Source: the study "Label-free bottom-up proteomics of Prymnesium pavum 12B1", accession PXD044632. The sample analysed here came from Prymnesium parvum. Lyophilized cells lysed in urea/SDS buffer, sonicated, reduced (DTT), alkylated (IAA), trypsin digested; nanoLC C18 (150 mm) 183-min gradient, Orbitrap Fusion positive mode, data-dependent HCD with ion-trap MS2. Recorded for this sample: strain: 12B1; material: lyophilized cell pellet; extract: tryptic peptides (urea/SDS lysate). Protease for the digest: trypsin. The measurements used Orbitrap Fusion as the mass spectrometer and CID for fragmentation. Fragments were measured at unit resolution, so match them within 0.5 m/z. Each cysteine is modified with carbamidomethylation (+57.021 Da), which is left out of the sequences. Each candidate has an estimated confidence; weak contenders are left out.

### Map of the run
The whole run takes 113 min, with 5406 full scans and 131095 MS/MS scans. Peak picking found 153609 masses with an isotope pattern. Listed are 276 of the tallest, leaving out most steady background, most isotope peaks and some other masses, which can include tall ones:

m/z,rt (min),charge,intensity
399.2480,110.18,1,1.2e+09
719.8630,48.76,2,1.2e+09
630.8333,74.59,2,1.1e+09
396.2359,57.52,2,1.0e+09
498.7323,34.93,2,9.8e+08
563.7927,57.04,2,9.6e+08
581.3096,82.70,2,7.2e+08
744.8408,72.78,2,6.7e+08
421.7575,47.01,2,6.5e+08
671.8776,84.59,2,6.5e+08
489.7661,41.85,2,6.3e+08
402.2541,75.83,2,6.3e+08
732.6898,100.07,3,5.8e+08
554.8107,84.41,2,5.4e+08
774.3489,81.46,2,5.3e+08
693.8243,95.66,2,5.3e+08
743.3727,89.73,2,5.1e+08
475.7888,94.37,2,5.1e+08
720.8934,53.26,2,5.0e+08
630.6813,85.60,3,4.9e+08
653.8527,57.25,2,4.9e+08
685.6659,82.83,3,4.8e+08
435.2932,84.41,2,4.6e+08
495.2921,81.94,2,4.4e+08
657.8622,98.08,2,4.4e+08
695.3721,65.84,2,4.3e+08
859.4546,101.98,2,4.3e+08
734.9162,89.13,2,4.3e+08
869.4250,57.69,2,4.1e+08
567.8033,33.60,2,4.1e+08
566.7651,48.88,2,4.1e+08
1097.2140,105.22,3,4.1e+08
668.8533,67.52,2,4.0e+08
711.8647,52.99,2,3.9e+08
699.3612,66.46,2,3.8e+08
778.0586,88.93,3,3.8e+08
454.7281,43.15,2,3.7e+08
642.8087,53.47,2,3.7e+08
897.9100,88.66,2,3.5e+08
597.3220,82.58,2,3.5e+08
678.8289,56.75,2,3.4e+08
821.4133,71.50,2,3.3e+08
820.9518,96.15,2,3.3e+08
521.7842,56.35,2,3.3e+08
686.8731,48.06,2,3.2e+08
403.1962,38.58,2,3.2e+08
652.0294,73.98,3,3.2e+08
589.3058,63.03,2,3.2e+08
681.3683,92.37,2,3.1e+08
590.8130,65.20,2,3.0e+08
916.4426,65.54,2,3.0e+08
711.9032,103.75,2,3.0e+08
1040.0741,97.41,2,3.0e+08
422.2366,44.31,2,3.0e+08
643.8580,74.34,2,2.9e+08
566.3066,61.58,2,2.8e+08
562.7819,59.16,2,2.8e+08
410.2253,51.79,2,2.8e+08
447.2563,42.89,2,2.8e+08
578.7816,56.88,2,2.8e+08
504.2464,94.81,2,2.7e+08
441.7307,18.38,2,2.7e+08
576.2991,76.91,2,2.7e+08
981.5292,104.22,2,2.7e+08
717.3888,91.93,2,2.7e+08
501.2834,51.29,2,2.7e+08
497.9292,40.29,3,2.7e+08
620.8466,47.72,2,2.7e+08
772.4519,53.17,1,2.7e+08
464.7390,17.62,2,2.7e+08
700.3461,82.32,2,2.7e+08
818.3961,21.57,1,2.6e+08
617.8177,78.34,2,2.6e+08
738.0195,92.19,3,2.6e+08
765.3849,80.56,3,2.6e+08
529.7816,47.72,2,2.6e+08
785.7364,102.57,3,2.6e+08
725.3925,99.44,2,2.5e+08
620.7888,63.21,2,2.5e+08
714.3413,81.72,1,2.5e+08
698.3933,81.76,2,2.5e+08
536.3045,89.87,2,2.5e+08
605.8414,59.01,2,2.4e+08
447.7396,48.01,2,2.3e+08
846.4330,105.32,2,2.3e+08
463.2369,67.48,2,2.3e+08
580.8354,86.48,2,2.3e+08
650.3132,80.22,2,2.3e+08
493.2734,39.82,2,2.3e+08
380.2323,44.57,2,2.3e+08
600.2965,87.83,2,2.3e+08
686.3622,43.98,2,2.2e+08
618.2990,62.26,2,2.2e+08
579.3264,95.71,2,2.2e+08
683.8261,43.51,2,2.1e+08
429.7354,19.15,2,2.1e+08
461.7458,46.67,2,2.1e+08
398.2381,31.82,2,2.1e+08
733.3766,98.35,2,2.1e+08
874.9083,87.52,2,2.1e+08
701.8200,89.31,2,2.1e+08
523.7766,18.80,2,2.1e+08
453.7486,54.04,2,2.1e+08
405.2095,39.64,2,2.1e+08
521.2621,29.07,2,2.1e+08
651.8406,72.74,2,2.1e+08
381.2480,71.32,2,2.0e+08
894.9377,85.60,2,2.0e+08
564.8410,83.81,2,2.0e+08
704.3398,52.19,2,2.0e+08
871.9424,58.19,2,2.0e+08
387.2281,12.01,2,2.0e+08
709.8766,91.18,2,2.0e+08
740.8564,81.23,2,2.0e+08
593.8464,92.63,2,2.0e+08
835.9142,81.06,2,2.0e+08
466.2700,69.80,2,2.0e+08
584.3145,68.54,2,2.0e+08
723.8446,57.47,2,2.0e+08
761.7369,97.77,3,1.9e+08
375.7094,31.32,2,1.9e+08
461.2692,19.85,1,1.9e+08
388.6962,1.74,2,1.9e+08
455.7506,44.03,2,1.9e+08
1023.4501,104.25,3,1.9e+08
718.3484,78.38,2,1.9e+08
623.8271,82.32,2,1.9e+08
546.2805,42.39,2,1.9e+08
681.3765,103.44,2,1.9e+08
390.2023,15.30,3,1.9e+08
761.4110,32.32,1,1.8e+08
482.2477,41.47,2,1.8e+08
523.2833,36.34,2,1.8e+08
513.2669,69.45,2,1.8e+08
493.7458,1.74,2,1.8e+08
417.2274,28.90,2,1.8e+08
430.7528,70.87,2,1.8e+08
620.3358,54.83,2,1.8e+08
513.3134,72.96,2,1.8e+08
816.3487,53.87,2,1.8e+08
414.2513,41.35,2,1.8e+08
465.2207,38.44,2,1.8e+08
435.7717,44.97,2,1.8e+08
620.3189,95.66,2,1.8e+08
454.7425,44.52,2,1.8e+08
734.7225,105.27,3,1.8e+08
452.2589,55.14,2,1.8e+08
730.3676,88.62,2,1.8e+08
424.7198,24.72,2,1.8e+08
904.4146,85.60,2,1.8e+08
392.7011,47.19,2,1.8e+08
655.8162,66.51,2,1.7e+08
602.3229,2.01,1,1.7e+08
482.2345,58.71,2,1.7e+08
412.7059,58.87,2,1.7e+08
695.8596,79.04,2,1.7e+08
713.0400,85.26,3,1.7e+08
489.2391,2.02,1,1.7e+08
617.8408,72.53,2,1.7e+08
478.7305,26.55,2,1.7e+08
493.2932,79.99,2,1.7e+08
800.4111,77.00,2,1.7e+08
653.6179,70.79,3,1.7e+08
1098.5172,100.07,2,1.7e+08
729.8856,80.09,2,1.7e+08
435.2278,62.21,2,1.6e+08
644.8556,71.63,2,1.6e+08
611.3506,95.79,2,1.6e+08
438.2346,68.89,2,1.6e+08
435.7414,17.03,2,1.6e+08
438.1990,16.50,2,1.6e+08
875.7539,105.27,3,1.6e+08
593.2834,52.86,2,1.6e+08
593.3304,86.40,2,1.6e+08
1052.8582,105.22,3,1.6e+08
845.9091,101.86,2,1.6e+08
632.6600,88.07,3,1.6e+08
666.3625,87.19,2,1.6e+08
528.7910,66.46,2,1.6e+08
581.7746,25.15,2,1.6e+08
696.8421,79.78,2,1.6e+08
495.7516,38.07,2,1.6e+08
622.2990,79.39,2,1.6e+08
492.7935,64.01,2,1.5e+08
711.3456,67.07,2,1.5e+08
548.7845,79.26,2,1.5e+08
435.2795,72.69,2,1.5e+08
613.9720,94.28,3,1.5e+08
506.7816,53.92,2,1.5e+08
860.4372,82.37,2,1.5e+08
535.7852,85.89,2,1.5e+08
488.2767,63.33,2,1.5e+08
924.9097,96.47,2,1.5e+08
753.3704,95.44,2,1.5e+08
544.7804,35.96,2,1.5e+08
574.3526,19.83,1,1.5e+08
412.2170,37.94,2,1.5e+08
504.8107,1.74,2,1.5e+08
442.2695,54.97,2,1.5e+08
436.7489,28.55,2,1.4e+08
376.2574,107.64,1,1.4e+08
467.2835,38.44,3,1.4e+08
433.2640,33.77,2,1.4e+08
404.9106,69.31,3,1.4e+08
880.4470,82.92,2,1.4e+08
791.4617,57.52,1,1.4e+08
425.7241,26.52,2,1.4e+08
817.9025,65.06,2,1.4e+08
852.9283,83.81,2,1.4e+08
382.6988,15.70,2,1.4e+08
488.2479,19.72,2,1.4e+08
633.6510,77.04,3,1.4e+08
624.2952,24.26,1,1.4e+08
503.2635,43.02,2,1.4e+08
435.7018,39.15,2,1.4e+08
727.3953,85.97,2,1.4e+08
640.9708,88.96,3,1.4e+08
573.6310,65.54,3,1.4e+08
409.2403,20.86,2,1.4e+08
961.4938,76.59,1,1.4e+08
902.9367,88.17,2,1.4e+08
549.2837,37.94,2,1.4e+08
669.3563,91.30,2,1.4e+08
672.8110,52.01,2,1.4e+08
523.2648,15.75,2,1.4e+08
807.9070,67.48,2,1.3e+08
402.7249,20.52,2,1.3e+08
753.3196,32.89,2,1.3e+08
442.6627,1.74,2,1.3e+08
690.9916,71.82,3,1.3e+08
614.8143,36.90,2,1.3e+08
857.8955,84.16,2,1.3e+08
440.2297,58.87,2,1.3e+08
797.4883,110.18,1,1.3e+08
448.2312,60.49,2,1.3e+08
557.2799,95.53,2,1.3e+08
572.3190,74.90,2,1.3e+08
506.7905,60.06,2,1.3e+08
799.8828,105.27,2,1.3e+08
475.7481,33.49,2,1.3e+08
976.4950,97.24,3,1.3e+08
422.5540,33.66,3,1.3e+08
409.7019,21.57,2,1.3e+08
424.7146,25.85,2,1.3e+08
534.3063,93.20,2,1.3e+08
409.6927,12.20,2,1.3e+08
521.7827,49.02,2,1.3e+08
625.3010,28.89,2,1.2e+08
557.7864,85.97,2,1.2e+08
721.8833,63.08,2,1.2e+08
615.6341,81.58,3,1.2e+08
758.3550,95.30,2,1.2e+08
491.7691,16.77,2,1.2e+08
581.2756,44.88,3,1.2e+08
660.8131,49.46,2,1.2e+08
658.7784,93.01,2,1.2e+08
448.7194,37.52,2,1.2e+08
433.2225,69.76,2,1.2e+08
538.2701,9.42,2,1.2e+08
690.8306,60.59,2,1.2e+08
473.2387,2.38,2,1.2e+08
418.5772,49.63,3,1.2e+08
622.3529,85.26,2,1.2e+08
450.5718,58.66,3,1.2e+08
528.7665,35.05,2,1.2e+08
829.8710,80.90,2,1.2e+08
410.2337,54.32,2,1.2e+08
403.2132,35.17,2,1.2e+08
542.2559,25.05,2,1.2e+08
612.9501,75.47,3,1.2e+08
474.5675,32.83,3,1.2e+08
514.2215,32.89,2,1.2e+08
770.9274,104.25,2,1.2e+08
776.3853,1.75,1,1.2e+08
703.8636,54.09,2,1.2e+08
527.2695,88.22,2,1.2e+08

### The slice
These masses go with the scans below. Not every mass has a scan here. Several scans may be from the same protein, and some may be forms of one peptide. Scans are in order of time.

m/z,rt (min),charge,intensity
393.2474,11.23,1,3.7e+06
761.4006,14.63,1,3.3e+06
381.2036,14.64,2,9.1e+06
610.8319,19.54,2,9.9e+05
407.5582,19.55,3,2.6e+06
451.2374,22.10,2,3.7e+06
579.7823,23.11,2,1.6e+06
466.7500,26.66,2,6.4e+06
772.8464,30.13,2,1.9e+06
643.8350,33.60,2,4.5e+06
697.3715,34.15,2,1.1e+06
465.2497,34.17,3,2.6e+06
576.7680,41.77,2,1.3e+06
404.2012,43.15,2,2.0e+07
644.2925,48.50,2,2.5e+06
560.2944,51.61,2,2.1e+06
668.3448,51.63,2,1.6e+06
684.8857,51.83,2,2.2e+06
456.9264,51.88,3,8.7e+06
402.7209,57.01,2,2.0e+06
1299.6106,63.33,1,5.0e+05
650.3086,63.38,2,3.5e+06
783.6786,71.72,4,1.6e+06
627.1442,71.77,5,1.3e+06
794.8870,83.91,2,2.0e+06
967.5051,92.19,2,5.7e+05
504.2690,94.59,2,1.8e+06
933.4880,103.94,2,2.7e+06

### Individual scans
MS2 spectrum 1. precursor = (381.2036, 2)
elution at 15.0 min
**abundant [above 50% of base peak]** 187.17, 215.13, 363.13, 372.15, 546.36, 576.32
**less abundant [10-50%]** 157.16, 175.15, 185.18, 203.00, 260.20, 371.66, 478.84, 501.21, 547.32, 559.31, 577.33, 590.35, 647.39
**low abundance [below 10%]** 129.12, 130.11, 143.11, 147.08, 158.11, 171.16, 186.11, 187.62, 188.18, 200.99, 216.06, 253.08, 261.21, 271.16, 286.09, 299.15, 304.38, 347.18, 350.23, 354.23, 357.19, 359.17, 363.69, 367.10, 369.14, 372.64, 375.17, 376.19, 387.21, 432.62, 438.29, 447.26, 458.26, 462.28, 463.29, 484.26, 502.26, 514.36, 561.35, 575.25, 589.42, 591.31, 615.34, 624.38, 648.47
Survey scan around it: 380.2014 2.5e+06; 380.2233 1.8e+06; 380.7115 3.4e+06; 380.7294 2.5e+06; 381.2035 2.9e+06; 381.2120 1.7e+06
Top candidate: LADSDLK
Probability: 0.95
Not ruled out: none found
From: Uncharacterized protein (AB1Y20_012224, A0AB34IRE5)
Marked peaks:
147.08,y1
260.20,y2
375.17,y3
462.28,y4
185.18,b2
387.21,b4
615.34,b6
129.12,y1-18
130.11,y1-17
357.19,y3-18
369.14,b4-18
484.26,b5-18
157.16,a2
372.15,parent-18^2

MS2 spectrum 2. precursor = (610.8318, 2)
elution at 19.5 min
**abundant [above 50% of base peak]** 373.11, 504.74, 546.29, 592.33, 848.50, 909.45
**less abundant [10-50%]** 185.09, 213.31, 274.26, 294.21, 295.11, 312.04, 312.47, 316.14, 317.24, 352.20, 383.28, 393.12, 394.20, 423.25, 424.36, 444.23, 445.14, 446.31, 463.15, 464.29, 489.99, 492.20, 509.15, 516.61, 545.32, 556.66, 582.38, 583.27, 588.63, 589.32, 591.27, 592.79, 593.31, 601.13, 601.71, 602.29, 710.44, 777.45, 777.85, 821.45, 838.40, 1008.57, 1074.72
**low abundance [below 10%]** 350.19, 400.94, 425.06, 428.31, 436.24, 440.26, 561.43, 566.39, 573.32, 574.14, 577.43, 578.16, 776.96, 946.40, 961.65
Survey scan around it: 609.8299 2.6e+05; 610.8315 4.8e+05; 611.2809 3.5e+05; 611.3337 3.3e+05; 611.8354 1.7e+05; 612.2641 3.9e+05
Top candidate: VIVAQHEAPEK
Probability: 0.99
Not ruled out: none found
From: Band 7 domain-containing protein (AB1Y20_005314, A0AB34J5H4)
Marked peaks:
373.11,y3
444.23,y4
573.32,y5
710.44,y6
838.40,y7
909.45,y8
1008.57,y9
504.74,y9^2
561.43,y10^2
213.31,b2
383.28,b4
777.45,b7
848.50,b8
294.21,b3-18
185.09,a2
601.71,parent-18^2
445.14,y4 M+1

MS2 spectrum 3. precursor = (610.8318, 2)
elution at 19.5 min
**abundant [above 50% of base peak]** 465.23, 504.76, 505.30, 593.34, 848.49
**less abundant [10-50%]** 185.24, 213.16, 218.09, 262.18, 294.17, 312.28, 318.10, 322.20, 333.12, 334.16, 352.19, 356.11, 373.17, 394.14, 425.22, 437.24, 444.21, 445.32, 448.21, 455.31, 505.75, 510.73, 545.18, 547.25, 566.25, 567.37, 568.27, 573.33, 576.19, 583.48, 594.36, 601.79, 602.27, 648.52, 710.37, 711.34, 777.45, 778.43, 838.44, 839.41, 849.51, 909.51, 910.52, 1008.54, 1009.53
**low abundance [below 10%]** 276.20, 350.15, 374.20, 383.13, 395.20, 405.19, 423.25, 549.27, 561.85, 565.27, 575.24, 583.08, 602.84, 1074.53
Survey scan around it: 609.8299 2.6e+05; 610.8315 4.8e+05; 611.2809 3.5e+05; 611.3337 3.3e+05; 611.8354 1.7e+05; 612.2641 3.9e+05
The same precursor as scan 2 and at about the same time. The peaks in common include that scan's y3, y4, y5, y6, y7, y8, y9 and y9^2.
Top candidate: VIVAQHEAPEK
Probability: 0.99
Not ruled out: none found
From: Band 7 domain-containing protein (AB1Y20_005314, A0AB34J5H4)
Marked peaks:
276.20,y2
373.17,y3
444.21,y4
573.33,y5
710.37,y6
838.44,y7
909.51,y8
455.31,y8^2
1008.54,y9
504.76,y9^2
213.16,b2
312.28,b3
648.52,b6
777.45,b7
848.49,b8
1074.53,b10
294.17,b3-18
185.24,a2
601.79,parent-18^2
374.20,y3 M+1
445.32,y4 M+1
711.34,y6 M+1
778.43,b7 M+1
839.41,y7 M+1
849.51,b8 M+1
910.52,y8 M+1
1009.53,y9 M+1

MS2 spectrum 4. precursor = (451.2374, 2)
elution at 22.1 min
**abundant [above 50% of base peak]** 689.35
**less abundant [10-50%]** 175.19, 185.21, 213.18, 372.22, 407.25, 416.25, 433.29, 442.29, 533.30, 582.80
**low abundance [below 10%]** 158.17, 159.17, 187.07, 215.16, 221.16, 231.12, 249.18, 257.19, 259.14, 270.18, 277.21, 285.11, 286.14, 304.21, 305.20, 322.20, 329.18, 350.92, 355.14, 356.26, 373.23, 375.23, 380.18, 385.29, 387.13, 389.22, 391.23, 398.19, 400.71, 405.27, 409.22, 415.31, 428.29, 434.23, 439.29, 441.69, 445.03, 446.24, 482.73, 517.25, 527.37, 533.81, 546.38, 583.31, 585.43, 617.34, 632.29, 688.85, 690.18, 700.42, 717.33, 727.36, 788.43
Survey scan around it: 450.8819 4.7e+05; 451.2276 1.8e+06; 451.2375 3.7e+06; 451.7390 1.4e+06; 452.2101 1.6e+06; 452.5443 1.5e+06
Top candidate: LVGDAAAER
Probability: 0.99
Not ruled out: none found
From: Band 7 domain-containing protein (AB1Y20_005314, A0AB34J5H4)
Marked peaks:
175.19,y1
304.21,y2
375.23,y3
446.24,y4
517.25,y5
259.14,y5^2
632.29,y6
689.35,y7
788.43,y8
213.18,b2
270.18,b3
385.29,b4
527.37,b6
727.36,b8
158.17,y1-17
286.14,y2-18
185.21,a2
442.29,parent-18^2
690.18,y7 M+1

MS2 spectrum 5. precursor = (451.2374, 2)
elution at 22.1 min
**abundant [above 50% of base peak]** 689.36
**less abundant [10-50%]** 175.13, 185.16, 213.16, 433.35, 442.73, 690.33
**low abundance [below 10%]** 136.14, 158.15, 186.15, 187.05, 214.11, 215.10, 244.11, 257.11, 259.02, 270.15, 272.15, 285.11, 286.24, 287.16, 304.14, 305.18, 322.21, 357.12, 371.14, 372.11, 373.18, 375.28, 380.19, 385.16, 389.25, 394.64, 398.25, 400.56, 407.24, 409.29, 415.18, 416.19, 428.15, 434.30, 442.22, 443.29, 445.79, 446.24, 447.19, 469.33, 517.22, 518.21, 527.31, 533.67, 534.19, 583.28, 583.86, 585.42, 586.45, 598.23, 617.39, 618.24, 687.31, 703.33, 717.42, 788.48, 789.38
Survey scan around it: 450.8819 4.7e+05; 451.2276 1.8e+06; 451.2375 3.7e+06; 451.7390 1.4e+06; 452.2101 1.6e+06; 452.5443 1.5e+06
The same precursor as scan 4 and at about the same time. Recurring here: that scan's b4, b6, y1, y2, y3, y4, y5 and y7.
Top candidate: LVGDAAAER
Probability: 0.99
Not ruled out: none found
From: Band 7 domain-containing protein (AB1Y20_005314, A0AB34J5H4)
Marked peaks:
175.13,y1
304.14,y2
375.28,y3
446.24,y4
517.22,y5
689.36,y7
213.16,b2
270.15,b3
385.16,b4
527.31,b6
158.15,y1-17
185.16,a2
442.22,parent-18^2
447.19,y4 M+1
518.21,y5 M+1
690.33,y7 M+1

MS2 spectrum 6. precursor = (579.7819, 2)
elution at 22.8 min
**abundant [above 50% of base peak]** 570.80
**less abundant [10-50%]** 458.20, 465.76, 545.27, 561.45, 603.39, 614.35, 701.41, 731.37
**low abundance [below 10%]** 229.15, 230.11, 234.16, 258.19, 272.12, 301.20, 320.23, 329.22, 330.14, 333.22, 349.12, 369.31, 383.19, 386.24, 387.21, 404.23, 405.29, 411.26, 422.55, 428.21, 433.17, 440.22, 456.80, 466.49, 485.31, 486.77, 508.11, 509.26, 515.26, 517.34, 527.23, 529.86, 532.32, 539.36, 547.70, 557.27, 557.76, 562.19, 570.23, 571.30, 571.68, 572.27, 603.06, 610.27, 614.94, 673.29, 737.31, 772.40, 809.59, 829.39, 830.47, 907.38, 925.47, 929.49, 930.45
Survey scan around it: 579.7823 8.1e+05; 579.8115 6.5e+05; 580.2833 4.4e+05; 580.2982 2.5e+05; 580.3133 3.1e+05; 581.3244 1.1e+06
Top candidate: LDTGASPPADSK
Probability: 0.99
Not ruled out: none found
From: Band 7 domain-containing protein (AB1Y20_005314, A0AB34J5H4)
Marked peaks:
234.16,y2
349.12,y3
517.34,y5
614.35,y6
701.41,y7
772.40,y8
829.39,y9
930.45,y10
465.76,y10^2
229.15,b2
330.14,b3
387.21,b4
458.20,b5
545.27,b6
925.47,b10
440.22,b5-18
527.23,b6-18
570.80,parent-18^2

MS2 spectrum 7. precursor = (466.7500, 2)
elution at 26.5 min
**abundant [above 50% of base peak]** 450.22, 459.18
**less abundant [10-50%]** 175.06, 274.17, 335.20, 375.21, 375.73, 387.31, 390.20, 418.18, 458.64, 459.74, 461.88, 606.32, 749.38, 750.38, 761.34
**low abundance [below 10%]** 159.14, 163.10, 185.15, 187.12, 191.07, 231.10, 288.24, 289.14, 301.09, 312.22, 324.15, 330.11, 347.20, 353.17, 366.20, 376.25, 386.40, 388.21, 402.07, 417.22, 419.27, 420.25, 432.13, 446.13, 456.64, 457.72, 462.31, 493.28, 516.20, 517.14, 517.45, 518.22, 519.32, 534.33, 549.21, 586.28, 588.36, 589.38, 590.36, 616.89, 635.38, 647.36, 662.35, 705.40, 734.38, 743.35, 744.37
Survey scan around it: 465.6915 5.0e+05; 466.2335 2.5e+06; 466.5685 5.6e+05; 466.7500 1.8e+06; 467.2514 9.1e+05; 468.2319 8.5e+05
Top candidate: unassigned

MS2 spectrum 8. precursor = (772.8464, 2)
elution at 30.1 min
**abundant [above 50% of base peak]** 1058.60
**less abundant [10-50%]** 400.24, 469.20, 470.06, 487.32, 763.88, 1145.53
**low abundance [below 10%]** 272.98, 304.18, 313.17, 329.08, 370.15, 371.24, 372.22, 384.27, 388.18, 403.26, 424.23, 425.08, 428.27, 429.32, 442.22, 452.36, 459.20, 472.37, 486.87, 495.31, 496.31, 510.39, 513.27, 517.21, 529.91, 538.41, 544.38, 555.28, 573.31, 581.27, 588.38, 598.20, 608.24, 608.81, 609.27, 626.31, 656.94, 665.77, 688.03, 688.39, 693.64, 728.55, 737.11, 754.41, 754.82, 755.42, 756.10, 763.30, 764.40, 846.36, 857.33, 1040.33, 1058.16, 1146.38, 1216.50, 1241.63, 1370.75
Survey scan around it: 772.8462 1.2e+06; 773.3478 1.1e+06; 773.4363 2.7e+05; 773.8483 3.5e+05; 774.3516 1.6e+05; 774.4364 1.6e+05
Top candidate: DVNASPDGTGNNVER
Probability: 0.99
Not ruled out: none found
From: Band 7 domain-containing protein (AB1Y20_005314, A0AB34J5H4)
Marked peaks:
304.18,y2
403.26,y3
517.21,y4
688.39,y6
846.36,y8
1058.60,y10
1145.53,y11
573.31,y11^2
1216.50,y12
608.81,y12^2
329.08,b3
400.24,b4
487.32,b5
857.33,b9
1241.63,b13
1370.75,b14
469.20,b5-18
470.06,b5-17
459.20,a5
763.88,parent-18^2
1146.38,y11 M+1

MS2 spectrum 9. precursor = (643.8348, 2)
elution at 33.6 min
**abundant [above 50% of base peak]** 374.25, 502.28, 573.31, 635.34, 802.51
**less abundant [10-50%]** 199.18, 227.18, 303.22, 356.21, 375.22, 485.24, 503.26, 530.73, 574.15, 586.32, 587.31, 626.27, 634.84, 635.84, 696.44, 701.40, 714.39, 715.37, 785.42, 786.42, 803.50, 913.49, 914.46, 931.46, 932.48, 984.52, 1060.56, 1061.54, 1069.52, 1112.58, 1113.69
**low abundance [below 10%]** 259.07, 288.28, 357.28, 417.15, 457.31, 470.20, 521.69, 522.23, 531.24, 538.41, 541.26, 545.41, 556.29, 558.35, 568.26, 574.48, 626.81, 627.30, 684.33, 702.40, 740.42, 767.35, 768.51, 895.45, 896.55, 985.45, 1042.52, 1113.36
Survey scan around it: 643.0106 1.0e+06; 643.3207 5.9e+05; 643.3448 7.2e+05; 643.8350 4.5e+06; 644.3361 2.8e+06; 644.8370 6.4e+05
Top candidate: LLEETQAQAQR
Probability: 0.99
Not ruled out: none found
From: Band 7 domain-containing protein (AB1Y20_005314, A0AB34J5H4)
Marked peaks:
303.22,y2
374.25,y3
502.28,y4
573.31,y5
701.40,y6
802.51,y7
931.46,y8
1060.56,y9
530.73,y9^2
227.18,b2
356.21,b3
485.24,b4
586.32,b5
714.39,b6
785.42,b7
913.49,b8
984.52,b9
1112.58,b10
556.29,y5-17
684.33,y6-17
1042.52,y9-18
568.26,b5-18
696.44,b6-18
767.35,b7-18
768.51,b7-17
895.45,b8-18
199.18,a2
457.31,a4
558.35,a5
634.84,parent-18^2
375.22,y3 M+1
503.26,y4 M+1
574.15,y5 M+1
702.40,y6 M+1
715.37,b6 M+1
786.42,b7 M+1
803.50,y7 M+1
932.48,y8 M+1
985.45,b9 M+1
1061.54,y9 M+1

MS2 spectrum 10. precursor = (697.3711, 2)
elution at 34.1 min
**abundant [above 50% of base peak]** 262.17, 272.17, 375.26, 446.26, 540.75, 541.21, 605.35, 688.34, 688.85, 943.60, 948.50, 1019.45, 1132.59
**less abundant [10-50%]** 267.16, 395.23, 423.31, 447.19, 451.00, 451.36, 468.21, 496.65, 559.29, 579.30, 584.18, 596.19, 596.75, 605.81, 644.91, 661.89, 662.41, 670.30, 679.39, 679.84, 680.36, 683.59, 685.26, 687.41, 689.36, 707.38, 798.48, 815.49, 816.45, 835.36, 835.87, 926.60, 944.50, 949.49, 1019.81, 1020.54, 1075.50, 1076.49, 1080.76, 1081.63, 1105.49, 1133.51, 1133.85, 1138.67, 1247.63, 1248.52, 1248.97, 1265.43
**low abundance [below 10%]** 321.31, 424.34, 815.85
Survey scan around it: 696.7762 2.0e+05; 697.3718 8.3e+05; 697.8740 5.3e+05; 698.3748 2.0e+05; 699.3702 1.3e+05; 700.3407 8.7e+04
Top candidate: ALEHQQQIAIDK
Probability: 0.99
Not ruled out: none found
From: Band 7 domain-containing protein (AB1Y20_005314, A0AB34J5H4)
Marked peaks:
262.17,y2
375.26,y3
446.26,y4
559.29,y5
687.41,y6
815.49,y7
943.60,y8
540.75,y9^2
605.35,y10^2
661.89,y11^2
451.36,b4
579.30,b5
707.38,b6
835.36,b7
948.50,b8
1019.45,b9
1132.59,b10
1247.63,b11
798.48,y7-17
423.31,a4
688.34,parent-18^2
447.19,y4 M+1
944.50,y8 M+1
949.49,b8 M+1
1133.51,b10 M+1
1248.52,b11 M+1

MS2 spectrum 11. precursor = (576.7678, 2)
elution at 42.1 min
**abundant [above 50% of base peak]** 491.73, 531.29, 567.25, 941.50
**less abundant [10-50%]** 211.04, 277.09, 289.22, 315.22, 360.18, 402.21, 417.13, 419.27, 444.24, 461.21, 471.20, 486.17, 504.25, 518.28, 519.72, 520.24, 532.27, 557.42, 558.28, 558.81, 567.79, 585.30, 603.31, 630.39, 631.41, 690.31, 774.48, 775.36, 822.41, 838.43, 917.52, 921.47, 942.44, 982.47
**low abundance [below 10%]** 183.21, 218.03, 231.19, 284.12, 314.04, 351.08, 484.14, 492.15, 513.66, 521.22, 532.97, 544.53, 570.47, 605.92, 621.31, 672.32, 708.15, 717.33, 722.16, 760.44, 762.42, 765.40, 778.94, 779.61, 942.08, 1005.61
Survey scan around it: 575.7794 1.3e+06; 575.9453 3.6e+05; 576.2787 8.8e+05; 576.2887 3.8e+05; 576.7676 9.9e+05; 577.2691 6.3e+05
Top candidate: AVCGSFTDPAK
Probability: 0.99
Not ruled out: none found
From: phosphoribosylaminoimidazole carboxylase (AB1Y20_005182, A0AB34J549)
Marked peaks:
218.03,y2
315.22,y3
531.29,y5
765.40,y7
822.41,y8
982.47,y9
491.73,y9^2
838.43,b8
917.52,b9-18
360.18,a4
567.79,parent-18^2
532.27,y5 M+1

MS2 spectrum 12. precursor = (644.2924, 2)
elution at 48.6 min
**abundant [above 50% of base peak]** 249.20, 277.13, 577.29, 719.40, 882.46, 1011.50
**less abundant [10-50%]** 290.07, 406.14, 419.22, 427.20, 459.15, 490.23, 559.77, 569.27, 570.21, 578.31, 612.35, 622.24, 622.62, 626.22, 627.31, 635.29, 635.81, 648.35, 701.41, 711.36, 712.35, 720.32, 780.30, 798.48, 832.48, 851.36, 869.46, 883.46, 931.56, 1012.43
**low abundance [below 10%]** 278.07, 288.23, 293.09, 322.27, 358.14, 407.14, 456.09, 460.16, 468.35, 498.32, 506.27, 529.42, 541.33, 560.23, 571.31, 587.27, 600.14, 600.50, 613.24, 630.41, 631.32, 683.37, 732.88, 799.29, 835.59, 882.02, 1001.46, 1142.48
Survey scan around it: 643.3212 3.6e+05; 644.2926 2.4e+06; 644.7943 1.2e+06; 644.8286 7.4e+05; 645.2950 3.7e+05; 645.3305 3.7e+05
Top candidate: LYEYAASAEDR
Probability: 0.99
Not ruled out: none found
From: phosphoribosylaminoimidazole carboxylase (AB1Y20_005182, A0AB34J549)
Marked peaks:
290.07,y2
419.22,y3
490.23,y4
577.29,y5
648.35,y6
719.40,y7
882.46,y8
1011.50,y9
506.27,y9^2
277.13,b2
406.14,b3
569.27,b4
711.36,b6
798.48,b7
869.46,b8
560.23,y5-17
630.41,y6-18
631.32,y6-17
701.41,y7-18
622.24,b5-18
780.30,b7-18
851.36,b8-18
249.20,a2
541.33,a4
612.35,a5
683.37,a6
635.29,parent-18^2
407.14,b3 M+1
570.21,b4 M+1
578.31,y5 M+1
712.35,b6 M+1
720.32,y7 M+1
799.29,b7 M+1
883.46,y8 M+1
1012.43,y9 M+1

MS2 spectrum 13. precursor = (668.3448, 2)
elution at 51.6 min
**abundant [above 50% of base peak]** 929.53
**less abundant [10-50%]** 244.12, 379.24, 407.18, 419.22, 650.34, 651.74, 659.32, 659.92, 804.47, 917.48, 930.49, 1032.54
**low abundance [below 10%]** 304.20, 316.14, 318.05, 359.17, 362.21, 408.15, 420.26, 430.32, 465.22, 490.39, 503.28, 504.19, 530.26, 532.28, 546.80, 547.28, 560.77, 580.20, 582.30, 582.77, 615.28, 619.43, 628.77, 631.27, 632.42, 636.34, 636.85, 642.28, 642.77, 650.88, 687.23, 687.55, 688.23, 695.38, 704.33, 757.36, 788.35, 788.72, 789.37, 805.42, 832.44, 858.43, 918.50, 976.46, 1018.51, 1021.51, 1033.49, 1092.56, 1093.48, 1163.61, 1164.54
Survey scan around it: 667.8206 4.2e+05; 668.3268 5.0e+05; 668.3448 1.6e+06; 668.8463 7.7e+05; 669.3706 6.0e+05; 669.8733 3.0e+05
Top candidate: TAAYPTVETVQR
Probability: 0.99
Not ruled out: none found
From: phosphoribosylaminoimidazole carboxylase (AB1Y20_005182, A0AB34J549)
Marked peaks:
503.28,y4
632.42,y5
832.44,y7
929.53,y8
465.22,y8^2
1092.56,y9
546.80,y9^2
1163.61,y10
582.30,y10^2
244.12,b3
407.18,b4
504.19,b5
704.33,b7
615.28,y5-17
379.24,a4
659.32,parent-18^2
408.15,b4 M+1
930.49,y8 M+1
1093.48,y9 M+1
1164.54,y10 M+1

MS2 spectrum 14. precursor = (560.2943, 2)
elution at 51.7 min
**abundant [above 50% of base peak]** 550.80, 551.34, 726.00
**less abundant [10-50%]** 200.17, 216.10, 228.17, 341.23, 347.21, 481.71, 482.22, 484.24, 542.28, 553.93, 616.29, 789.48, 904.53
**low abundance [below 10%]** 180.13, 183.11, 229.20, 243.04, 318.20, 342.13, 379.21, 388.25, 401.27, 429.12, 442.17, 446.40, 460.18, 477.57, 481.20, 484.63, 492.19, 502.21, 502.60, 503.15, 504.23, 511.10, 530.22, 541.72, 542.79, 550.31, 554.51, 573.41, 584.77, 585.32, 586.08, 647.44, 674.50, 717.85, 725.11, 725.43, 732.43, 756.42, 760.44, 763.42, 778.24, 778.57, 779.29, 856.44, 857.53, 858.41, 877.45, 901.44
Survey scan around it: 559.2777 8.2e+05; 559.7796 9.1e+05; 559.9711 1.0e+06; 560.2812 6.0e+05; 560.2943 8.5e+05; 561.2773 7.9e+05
Top candidate: TNDDTLITVK
Probability: 0.99
Not ruled out: none found
From: Band 7 domain-containing protein (AB1Y20_005314, A0AB34J5H4)
Marked peaks:
347.21,y3
460.18,y4
573.41,y5
674.50,y6
789.48,y7
904.53,y8
216.10,b2
228.17,y2-18
429.12,b4-17
530.22,b5-17
756.42,b7-17
856.44,b8-18
551.34,parent-18^2

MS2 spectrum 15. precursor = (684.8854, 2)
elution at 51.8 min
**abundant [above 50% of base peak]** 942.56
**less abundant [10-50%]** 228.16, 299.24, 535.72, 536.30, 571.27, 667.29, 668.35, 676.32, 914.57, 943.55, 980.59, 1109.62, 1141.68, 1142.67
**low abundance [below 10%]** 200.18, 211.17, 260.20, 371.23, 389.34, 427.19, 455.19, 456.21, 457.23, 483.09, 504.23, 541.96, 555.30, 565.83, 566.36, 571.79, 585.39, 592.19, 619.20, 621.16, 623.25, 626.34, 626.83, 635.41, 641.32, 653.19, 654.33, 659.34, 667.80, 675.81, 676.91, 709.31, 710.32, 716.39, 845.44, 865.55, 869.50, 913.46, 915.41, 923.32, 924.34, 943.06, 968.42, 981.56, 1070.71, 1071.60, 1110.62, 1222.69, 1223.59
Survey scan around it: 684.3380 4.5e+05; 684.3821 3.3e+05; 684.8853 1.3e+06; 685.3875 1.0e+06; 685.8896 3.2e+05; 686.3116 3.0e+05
Top candidate: VQAKPELVDEIK
Probability: 0.99
Not ruled out: none found
From: WIBG Mago-binding domain-containing protein (AB1Y20_016463, A0AB34IFY5)
Marked peaks:
260.20,y2
389.34,y3
504.23,y4
716.39,y6
845.44,y7
942.56,y8
1070.71,y9
535.72,y9^2
1141.68,y10
571.27,y10^2
228.16,b2
299.24,b3
427.19,b4
865.55,b8
980.59,b9
1109.62,b10
1222.69,b11
371.23,y3-18
585.39,y5-18
211.17,b2-17
200.18,a2
981.56,b9 M+1
1071.60,y9 M+1
1110.62,b10 M+1
1142.67,y10 M+1
1223.59,b11 M+1

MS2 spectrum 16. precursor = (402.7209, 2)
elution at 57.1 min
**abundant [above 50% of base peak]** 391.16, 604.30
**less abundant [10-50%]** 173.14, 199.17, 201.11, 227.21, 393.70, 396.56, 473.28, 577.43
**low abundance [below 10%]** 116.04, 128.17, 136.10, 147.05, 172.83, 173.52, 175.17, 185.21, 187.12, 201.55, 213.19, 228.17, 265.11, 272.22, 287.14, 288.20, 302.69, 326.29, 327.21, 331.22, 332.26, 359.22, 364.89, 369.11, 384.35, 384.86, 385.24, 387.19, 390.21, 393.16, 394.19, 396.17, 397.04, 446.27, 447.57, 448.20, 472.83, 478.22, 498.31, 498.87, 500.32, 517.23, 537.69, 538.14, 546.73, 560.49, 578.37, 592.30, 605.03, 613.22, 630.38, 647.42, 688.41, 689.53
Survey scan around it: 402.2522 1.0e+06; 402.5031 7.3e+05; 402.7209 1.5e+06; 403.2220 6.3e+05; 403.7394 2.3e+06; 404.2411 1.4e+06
Top candidate: SLMNALR
Probability: 0.99
Not ruled out: none found
From: Band 7 domain-containing protein (AB1Y20_005314, A0AB34J5H4)
Marked peaks:
175.17,y1
288.20,y2
359.22,y3
473.28,y4
604.30,y5
302.69,y5^2
201.11,b2
332.26,b3
446.27,b4
173.14,a2
393.70,parent-18^2

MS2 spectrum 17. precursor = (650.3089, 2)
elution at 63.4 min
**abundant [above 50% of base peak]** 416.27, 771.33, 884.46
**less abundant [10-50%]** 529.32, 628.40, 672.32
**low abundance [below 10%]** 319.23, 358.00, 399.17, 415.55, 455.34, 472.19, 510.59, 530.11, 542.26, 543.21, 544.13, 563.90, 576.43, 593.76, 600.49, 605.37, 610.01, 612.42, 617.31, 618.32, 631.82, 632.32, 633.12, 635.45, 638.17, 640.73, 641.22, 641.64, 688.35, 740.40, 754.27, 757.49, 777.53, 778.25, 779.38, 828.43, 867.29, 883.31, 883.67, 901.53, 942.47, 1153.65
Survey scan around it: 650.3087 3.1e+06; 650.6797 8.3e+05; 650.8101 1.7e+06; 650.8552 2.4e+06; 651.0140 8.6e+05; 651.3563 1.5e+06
Top candidate: (+42.01)-ADENAEVLPGSR
Probability: 0.99
Not ruled out: none found
From: WIBG Mago-binding domain-containing protein (AB1Y20_016463, A0AB34IFY5)
Marked peaks:
416.27,y4
529.32,y5
628.40,y6
757.49,y7
828.43,y8
472.19,b4
543.21,b5
672.32,b6
771.33,b7
884.46,b8
641.22,parent-18^2
544.13,b5 M+1

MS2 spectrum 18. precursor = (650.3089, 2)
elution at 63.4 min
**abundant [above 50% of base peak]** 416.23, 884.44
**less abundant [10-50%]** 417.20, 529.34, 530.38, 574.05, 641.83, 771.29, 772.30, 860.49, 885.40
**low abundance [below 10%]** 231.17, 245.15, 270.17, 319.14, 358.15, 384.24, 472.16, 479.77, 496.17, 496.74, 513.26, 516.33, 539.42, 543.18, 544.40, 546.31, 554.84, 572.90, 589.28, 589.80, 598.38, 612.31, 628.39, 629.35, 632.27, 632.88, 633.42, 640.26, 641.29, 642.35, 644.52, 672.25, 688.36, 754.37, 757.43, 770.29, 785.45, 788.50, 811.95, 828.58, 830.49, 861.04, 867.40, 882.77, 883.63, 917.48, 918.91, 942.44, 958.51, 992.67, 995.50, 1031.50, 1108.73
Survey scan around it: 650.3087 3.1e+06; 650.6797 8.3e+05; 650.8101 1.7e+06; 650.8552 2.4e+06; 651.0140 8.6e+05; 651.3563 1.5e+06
The same precursor as scan 17 and at about the same time. The peaks in common include scan 17's b6, b7, b8, y4, y5, y6, y7 and y8.
Top candidate: (+42.01)-ADENAEVLPGSR
Probability: 0.99
Not ruled out: none found
From: WIBG Mago-binding domain-containing protein (AB1Y20_016463, A0AB34IFY5)
Marked peaks:
416.23,y4
529.34,y5
628.39,y6
757.43,y7
828.58,y8
472.16,b4
543.18,b5
672.25,b6
771.29,b7
884.44,b8
641.29,parent-18^2
417.20,y4 M+1
530.38,y5 M+1
629.35,y6 M+1
772.30,b7 M+1
885.40,b8 M+1

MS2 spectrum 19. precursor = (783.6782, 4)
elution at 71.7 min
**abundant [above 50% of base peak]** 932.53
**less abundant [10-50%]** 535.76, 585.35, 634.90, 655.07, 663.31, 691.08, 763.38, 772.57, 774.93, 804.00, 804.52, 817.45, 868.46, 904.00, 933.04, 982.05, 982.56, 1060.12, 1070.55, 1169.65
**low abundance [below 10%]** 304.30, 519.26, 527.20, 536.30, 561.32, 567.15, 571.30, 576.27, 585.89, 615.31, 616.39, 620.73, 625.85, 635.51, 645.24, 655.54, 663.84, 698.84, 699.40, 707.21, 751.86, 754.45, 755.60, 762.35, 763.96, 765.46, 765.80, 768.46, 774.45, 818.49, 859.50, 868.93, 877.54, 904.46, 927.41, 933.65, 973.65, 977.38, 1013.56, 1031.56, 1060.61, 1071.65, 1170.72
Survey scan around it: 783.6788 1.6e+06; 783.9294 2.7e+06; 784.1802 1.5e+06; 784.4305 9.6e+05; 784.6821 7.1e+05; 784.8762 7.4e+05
Top candidate: FRPVDTTPVGVVGAEPIEEVKPKPATQAAK
Probability: 0.90
Not ruled out: none found
From: WIBG Mago-binding domain-containing protein (AB1Y20_016463, A0AB34IFY5)
Marked peaks:
804.00,y15^2
904.00,y17^2
932.53,y18^2
982.05,y19^2
1031.56,y20^2
1060.12,y21^2
772.57,y23^3
304.30,b2
615.31,b5
817.45,b7
1013.56,b9
1070.55,b10
535.76,b10^2
1169.65,b11
585.35,b11^2
634.90,b12^2
663.31,b13^2
763.38,b15^2
571.30,y6-18
868.46,y16^2 or b17^2
818.49,b7 M+1
1071.65,b10 M+1
1170.72,b11 M+1

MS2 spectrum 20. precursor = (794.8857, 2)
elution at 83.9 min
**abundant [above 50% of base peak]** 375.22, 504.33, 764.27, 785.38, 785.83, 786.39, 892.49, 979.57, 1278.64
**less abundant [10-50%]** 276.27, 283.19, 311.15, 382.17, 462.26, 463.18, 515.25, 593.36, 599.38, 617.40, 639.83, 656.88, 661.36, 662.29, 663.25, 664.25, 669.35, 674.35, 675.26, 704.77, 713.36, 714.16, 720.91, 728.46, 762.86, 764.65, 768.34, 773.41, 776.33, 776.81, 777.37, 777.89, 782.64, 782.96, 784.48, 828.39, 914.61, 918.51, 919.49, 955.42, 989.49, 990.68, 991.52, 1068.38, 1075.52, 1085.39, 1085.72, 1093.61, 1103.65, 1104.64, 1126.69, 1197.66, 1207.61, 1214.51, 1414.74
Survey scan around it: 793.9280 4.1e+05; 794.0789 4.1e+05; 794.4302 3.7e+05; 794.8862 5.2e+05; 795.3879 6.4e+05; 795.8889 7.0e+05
Top candidate: YFANNSQFLEVTR
Probability: 0.99
Not ruled out: none found
From: Band 7 domain-containing protein (AB1Y20_005314, A0AB34J5H4)
Marked peaks:
276.27,y2
375.22,y3
504.33,y4
617.40,y5
764.27,y6
892.49,y7
979.57,y8
1093.61,y9
1207.61,y10
1278.64,y11
639.83,y11^2
713.36,y12^2
311.15,b2
382.17,b3
1085.39,b9
1214.51,b10
1414.74,b12
599.38,y5-18
1075.52,y9-18
593.36,b5-17
955.42,b8-17
283.19,a2
669.35,a6
785.83,parent-18^2

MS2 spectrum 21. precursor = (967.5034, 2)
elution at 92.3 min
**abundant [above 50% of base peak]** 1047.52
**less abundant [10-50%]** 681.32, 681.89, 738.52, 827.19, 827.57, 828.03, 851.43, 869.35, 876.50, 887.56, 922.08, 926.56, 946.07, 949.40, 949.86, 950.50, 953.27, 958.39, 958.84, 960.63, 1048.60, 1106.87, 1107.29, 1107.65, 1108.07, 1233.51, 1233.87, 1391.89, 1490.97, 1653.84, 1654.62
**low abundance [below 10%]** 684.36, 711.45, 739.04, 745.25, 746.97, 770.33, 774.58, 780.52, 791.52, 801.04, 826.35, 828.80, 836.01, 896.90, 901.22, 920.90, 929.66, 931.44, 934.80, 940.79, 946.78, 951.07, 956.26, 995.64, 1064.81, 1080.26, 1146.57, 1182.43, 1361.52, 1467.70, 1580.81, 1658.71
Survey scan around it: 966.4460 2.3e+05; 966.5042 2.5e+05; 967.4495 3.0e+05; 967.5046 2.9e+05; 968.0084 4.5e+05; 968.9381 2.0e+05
Top candidate: SDGAIVSASVSPYPTILEK
Probability: 0.90
Not ruled out: none found
From: Intraflagellar transport protein 80 homolog (AB1Y20_016665, A0AB34IDM8)
Marked peaks:
960.63,y8
1047.52,y9
1146.57,y10
1233.87,y11
1391.89,y13
1490.97,y14
887.56,b10
684.36,b8-17
770.33,b9-18
958.84,parent-18^2
1048.60,y9 M+1

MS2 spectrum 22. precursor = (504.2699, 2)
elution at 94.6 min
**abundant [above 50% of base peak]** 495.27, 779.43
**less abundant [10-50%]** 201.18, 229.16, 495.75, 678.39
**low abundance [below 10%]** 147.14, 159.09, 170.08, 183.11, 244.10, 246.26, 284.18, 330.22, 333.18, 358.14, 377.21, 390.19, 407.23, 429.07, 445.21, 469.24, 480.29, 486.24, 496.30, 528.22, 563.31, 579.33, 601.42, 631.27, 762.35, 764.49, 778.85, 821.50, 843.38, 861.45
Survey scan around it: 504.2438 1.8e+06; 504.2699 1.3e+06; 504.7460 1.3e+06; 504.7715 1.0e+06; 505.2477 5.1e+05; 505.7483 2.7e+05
Top candidate: WGYPLMLK
Probability: 0.98
Not ruled out: none found
From: phosphoribosylaminoimidazole carboxylase (AB1Y20_005182, A0AB34J549)
Marked peaks:
147.14,y1
601.42,y5
764.49,y6
821.50,y7
244.10,b2
407.23,b3
861.45,b7
486.24,b4-18
843.38,b7-18
495.27,parent-18^2

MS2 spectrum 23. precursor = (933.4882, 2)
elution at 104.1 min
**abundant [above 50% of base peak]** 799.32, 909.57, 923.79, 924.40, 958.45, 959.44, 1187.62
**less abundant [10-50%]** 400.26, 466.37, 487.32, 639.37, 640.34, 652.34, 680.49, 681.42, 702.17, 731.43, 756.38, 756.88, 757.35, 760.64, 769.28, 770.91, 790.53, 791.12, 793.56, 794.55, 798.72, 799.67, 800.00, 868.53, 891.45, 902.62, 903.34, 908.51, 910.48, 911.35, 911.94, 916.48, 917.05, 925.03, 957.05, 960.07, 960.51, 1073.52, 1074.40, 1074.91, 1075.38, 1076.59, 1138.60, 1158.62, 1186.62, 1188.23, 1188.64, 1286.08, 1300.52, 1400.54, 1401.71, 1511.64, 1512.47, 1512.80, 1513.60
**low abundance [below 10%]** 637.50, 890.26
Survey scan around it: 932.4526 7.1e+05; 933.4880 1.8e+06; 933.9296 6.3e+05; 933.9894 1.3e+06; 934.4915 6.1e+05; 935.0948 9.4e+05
Top candidate: LGVPVTILDPAGMDSPAGR
Probability: 0.90
Not ruled out: none found
From: phosphoribosylaminoimidazole carboxylase (AB1Y20_005182, A0AB34J549)
Marked peaks:
400.26,y4
487.32,y5
790.53,y8
958.45,y10
1073.52,y11
1186.62,y12
799.32,y16^2
466.37,b5
680.49,b7
793.56,b8
908.51,b9
924.40,parent-18^2
681.42,b7 M+1

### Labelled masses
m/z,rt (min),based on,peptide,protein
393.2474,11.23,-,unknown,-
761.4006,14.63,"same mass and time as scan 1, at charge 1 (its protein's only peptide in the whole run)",LADSDLK,Uncharacterized protein (A0AB34IRE5) (rests on one peptide)
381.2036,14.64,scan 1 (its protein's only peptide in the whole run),LADSDLK,Uncharacterized protein (A0AB34IRE5) (rests on one peptide)
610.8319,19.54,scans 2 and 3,VIVAQHEAPEK,Band 7 domain-containing protein (A0AB34J5H4)
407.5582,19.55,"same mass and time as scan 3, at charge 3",VIVAQHEAPEK,Band 7 domain-containing protein (A0AB34J5H4)
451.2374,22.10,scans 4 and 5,LVGDAAAER,Band 7 domain-containing protein (A0AB34J5H4)
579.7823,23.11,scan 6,LDTGASPPADSK,Band 7 domain-containing protein (A0AB34J5H4)
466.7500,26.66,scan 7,unknown,-
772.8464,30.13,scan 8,DVNASPDGTGNNVER,Band 7 domain-containing protein (A0AB34J5H4)
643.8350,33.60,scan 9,LLEETQAQAQR,Band 7 domain-containing protein (A0AB34J5H4)
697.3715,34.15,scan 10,ALEHQQQIAIDK,Band 7 domain-containing protein (A0AB34J5H4)
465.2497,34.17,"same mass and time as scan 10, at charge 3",ALEHQQQIAIDK,Band 7 domain-containing protein (A0AB34J5H4)
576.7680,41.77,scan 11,AVCGSFTDPAK,phosphoribosylaminoimidazole carboxylase (A0AB34J549)
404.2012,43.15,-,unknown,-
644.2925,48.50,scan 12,LYEYAASAEDR,phosphoribosylaminoimidazole carboxylase (A0AB34J549)
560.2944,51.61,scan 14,TNDDTLITVK,Band 7 domain-containing protein (A0AB34J5H4)
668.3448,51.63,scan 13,TAAYPTVETVQR,phosphoribosylaminoimidazole carboxylase (A0AB34J549)
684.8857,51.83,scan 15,VQAKPELVDEIK,WIBG Mago-binding domain-containing protein (A0AB34IFY5)
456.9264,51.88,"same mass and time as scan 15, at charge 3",VQAKPELVDEIK,WIBG Mago-binding domain-containing protein (A0AB34IFY5)
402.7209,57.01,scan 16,SLMNALR,Band 7 domain-containing protein (A0AB34J5H4)
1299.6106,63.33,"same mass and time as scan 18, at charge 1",(+42.01)-ADENAEVLPGSR,WIBG Mago-binding domain-containing protein (A0AB34IFY5)
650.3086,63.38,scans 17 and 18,(+42.01)-ADENAEVLPGSR,WIBG Mago-binding domain-containing protein (A0AB34IFY5)
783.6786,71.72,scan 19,FRPVDTTPVGVVGAEPIEEVKPKPATQAAK,WIBG Mago-binding domain-containing protein (A0AB34IFY5)
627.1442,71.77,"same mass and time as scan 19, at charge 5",FRPVDTTPVGVVGAEPIEEVKPKPATQAAK,WIBG Mago-binding domain-containing protein (A0AB34IFY5)
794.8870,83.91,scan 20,YFANNSQFLEVTR,Band 7 domain-containing protein (A0AB34J5H4)
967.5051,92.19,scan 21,SDGAIVSASVSPYPTILEK,Intraflagellar transport protein 80 homolog (A0AB34IDM8)
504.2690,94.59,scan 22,WGYPLMLK,phosphoribosylaminoimidazole carboxylase (A0AB34J549)
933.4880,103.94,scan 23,LGVPVTILDPAGMDSPAGR,phosphoribosylaminoimidazole carboxylase (A0AB34J549)

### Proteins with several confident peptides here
- Scans 2, 3, 4, 5, 6, 8, 9, 10, 14, 16 and 20: 9 peptides of Band 7 domain-containing protein (AB1Y20_005314, A0AB34J5H4). These scans cover residues 46-58, 108-122, 182-191, 292-302, 346-354, 356-367, 408-418 and 422-440 of its 443 residues.
- Scans 11, 12, 13, 22 and 23: 5 peptides of phosphoribosylaminoimidazole carboxylase (AB1Y20_005182, A0AB34J549). These scans cover residues 34-52, 57-67, 153-160, 219-230 and 446-456 of its 569 residues.
- Scans 15, 17, 18 and 19: 3 peptides of WIBG Mago-binding domain-containing protein (AB1Y20_016463, A0AB34IFY5). These scans cover residues 2-13, 38-67 and 241-252 of its 260 residues.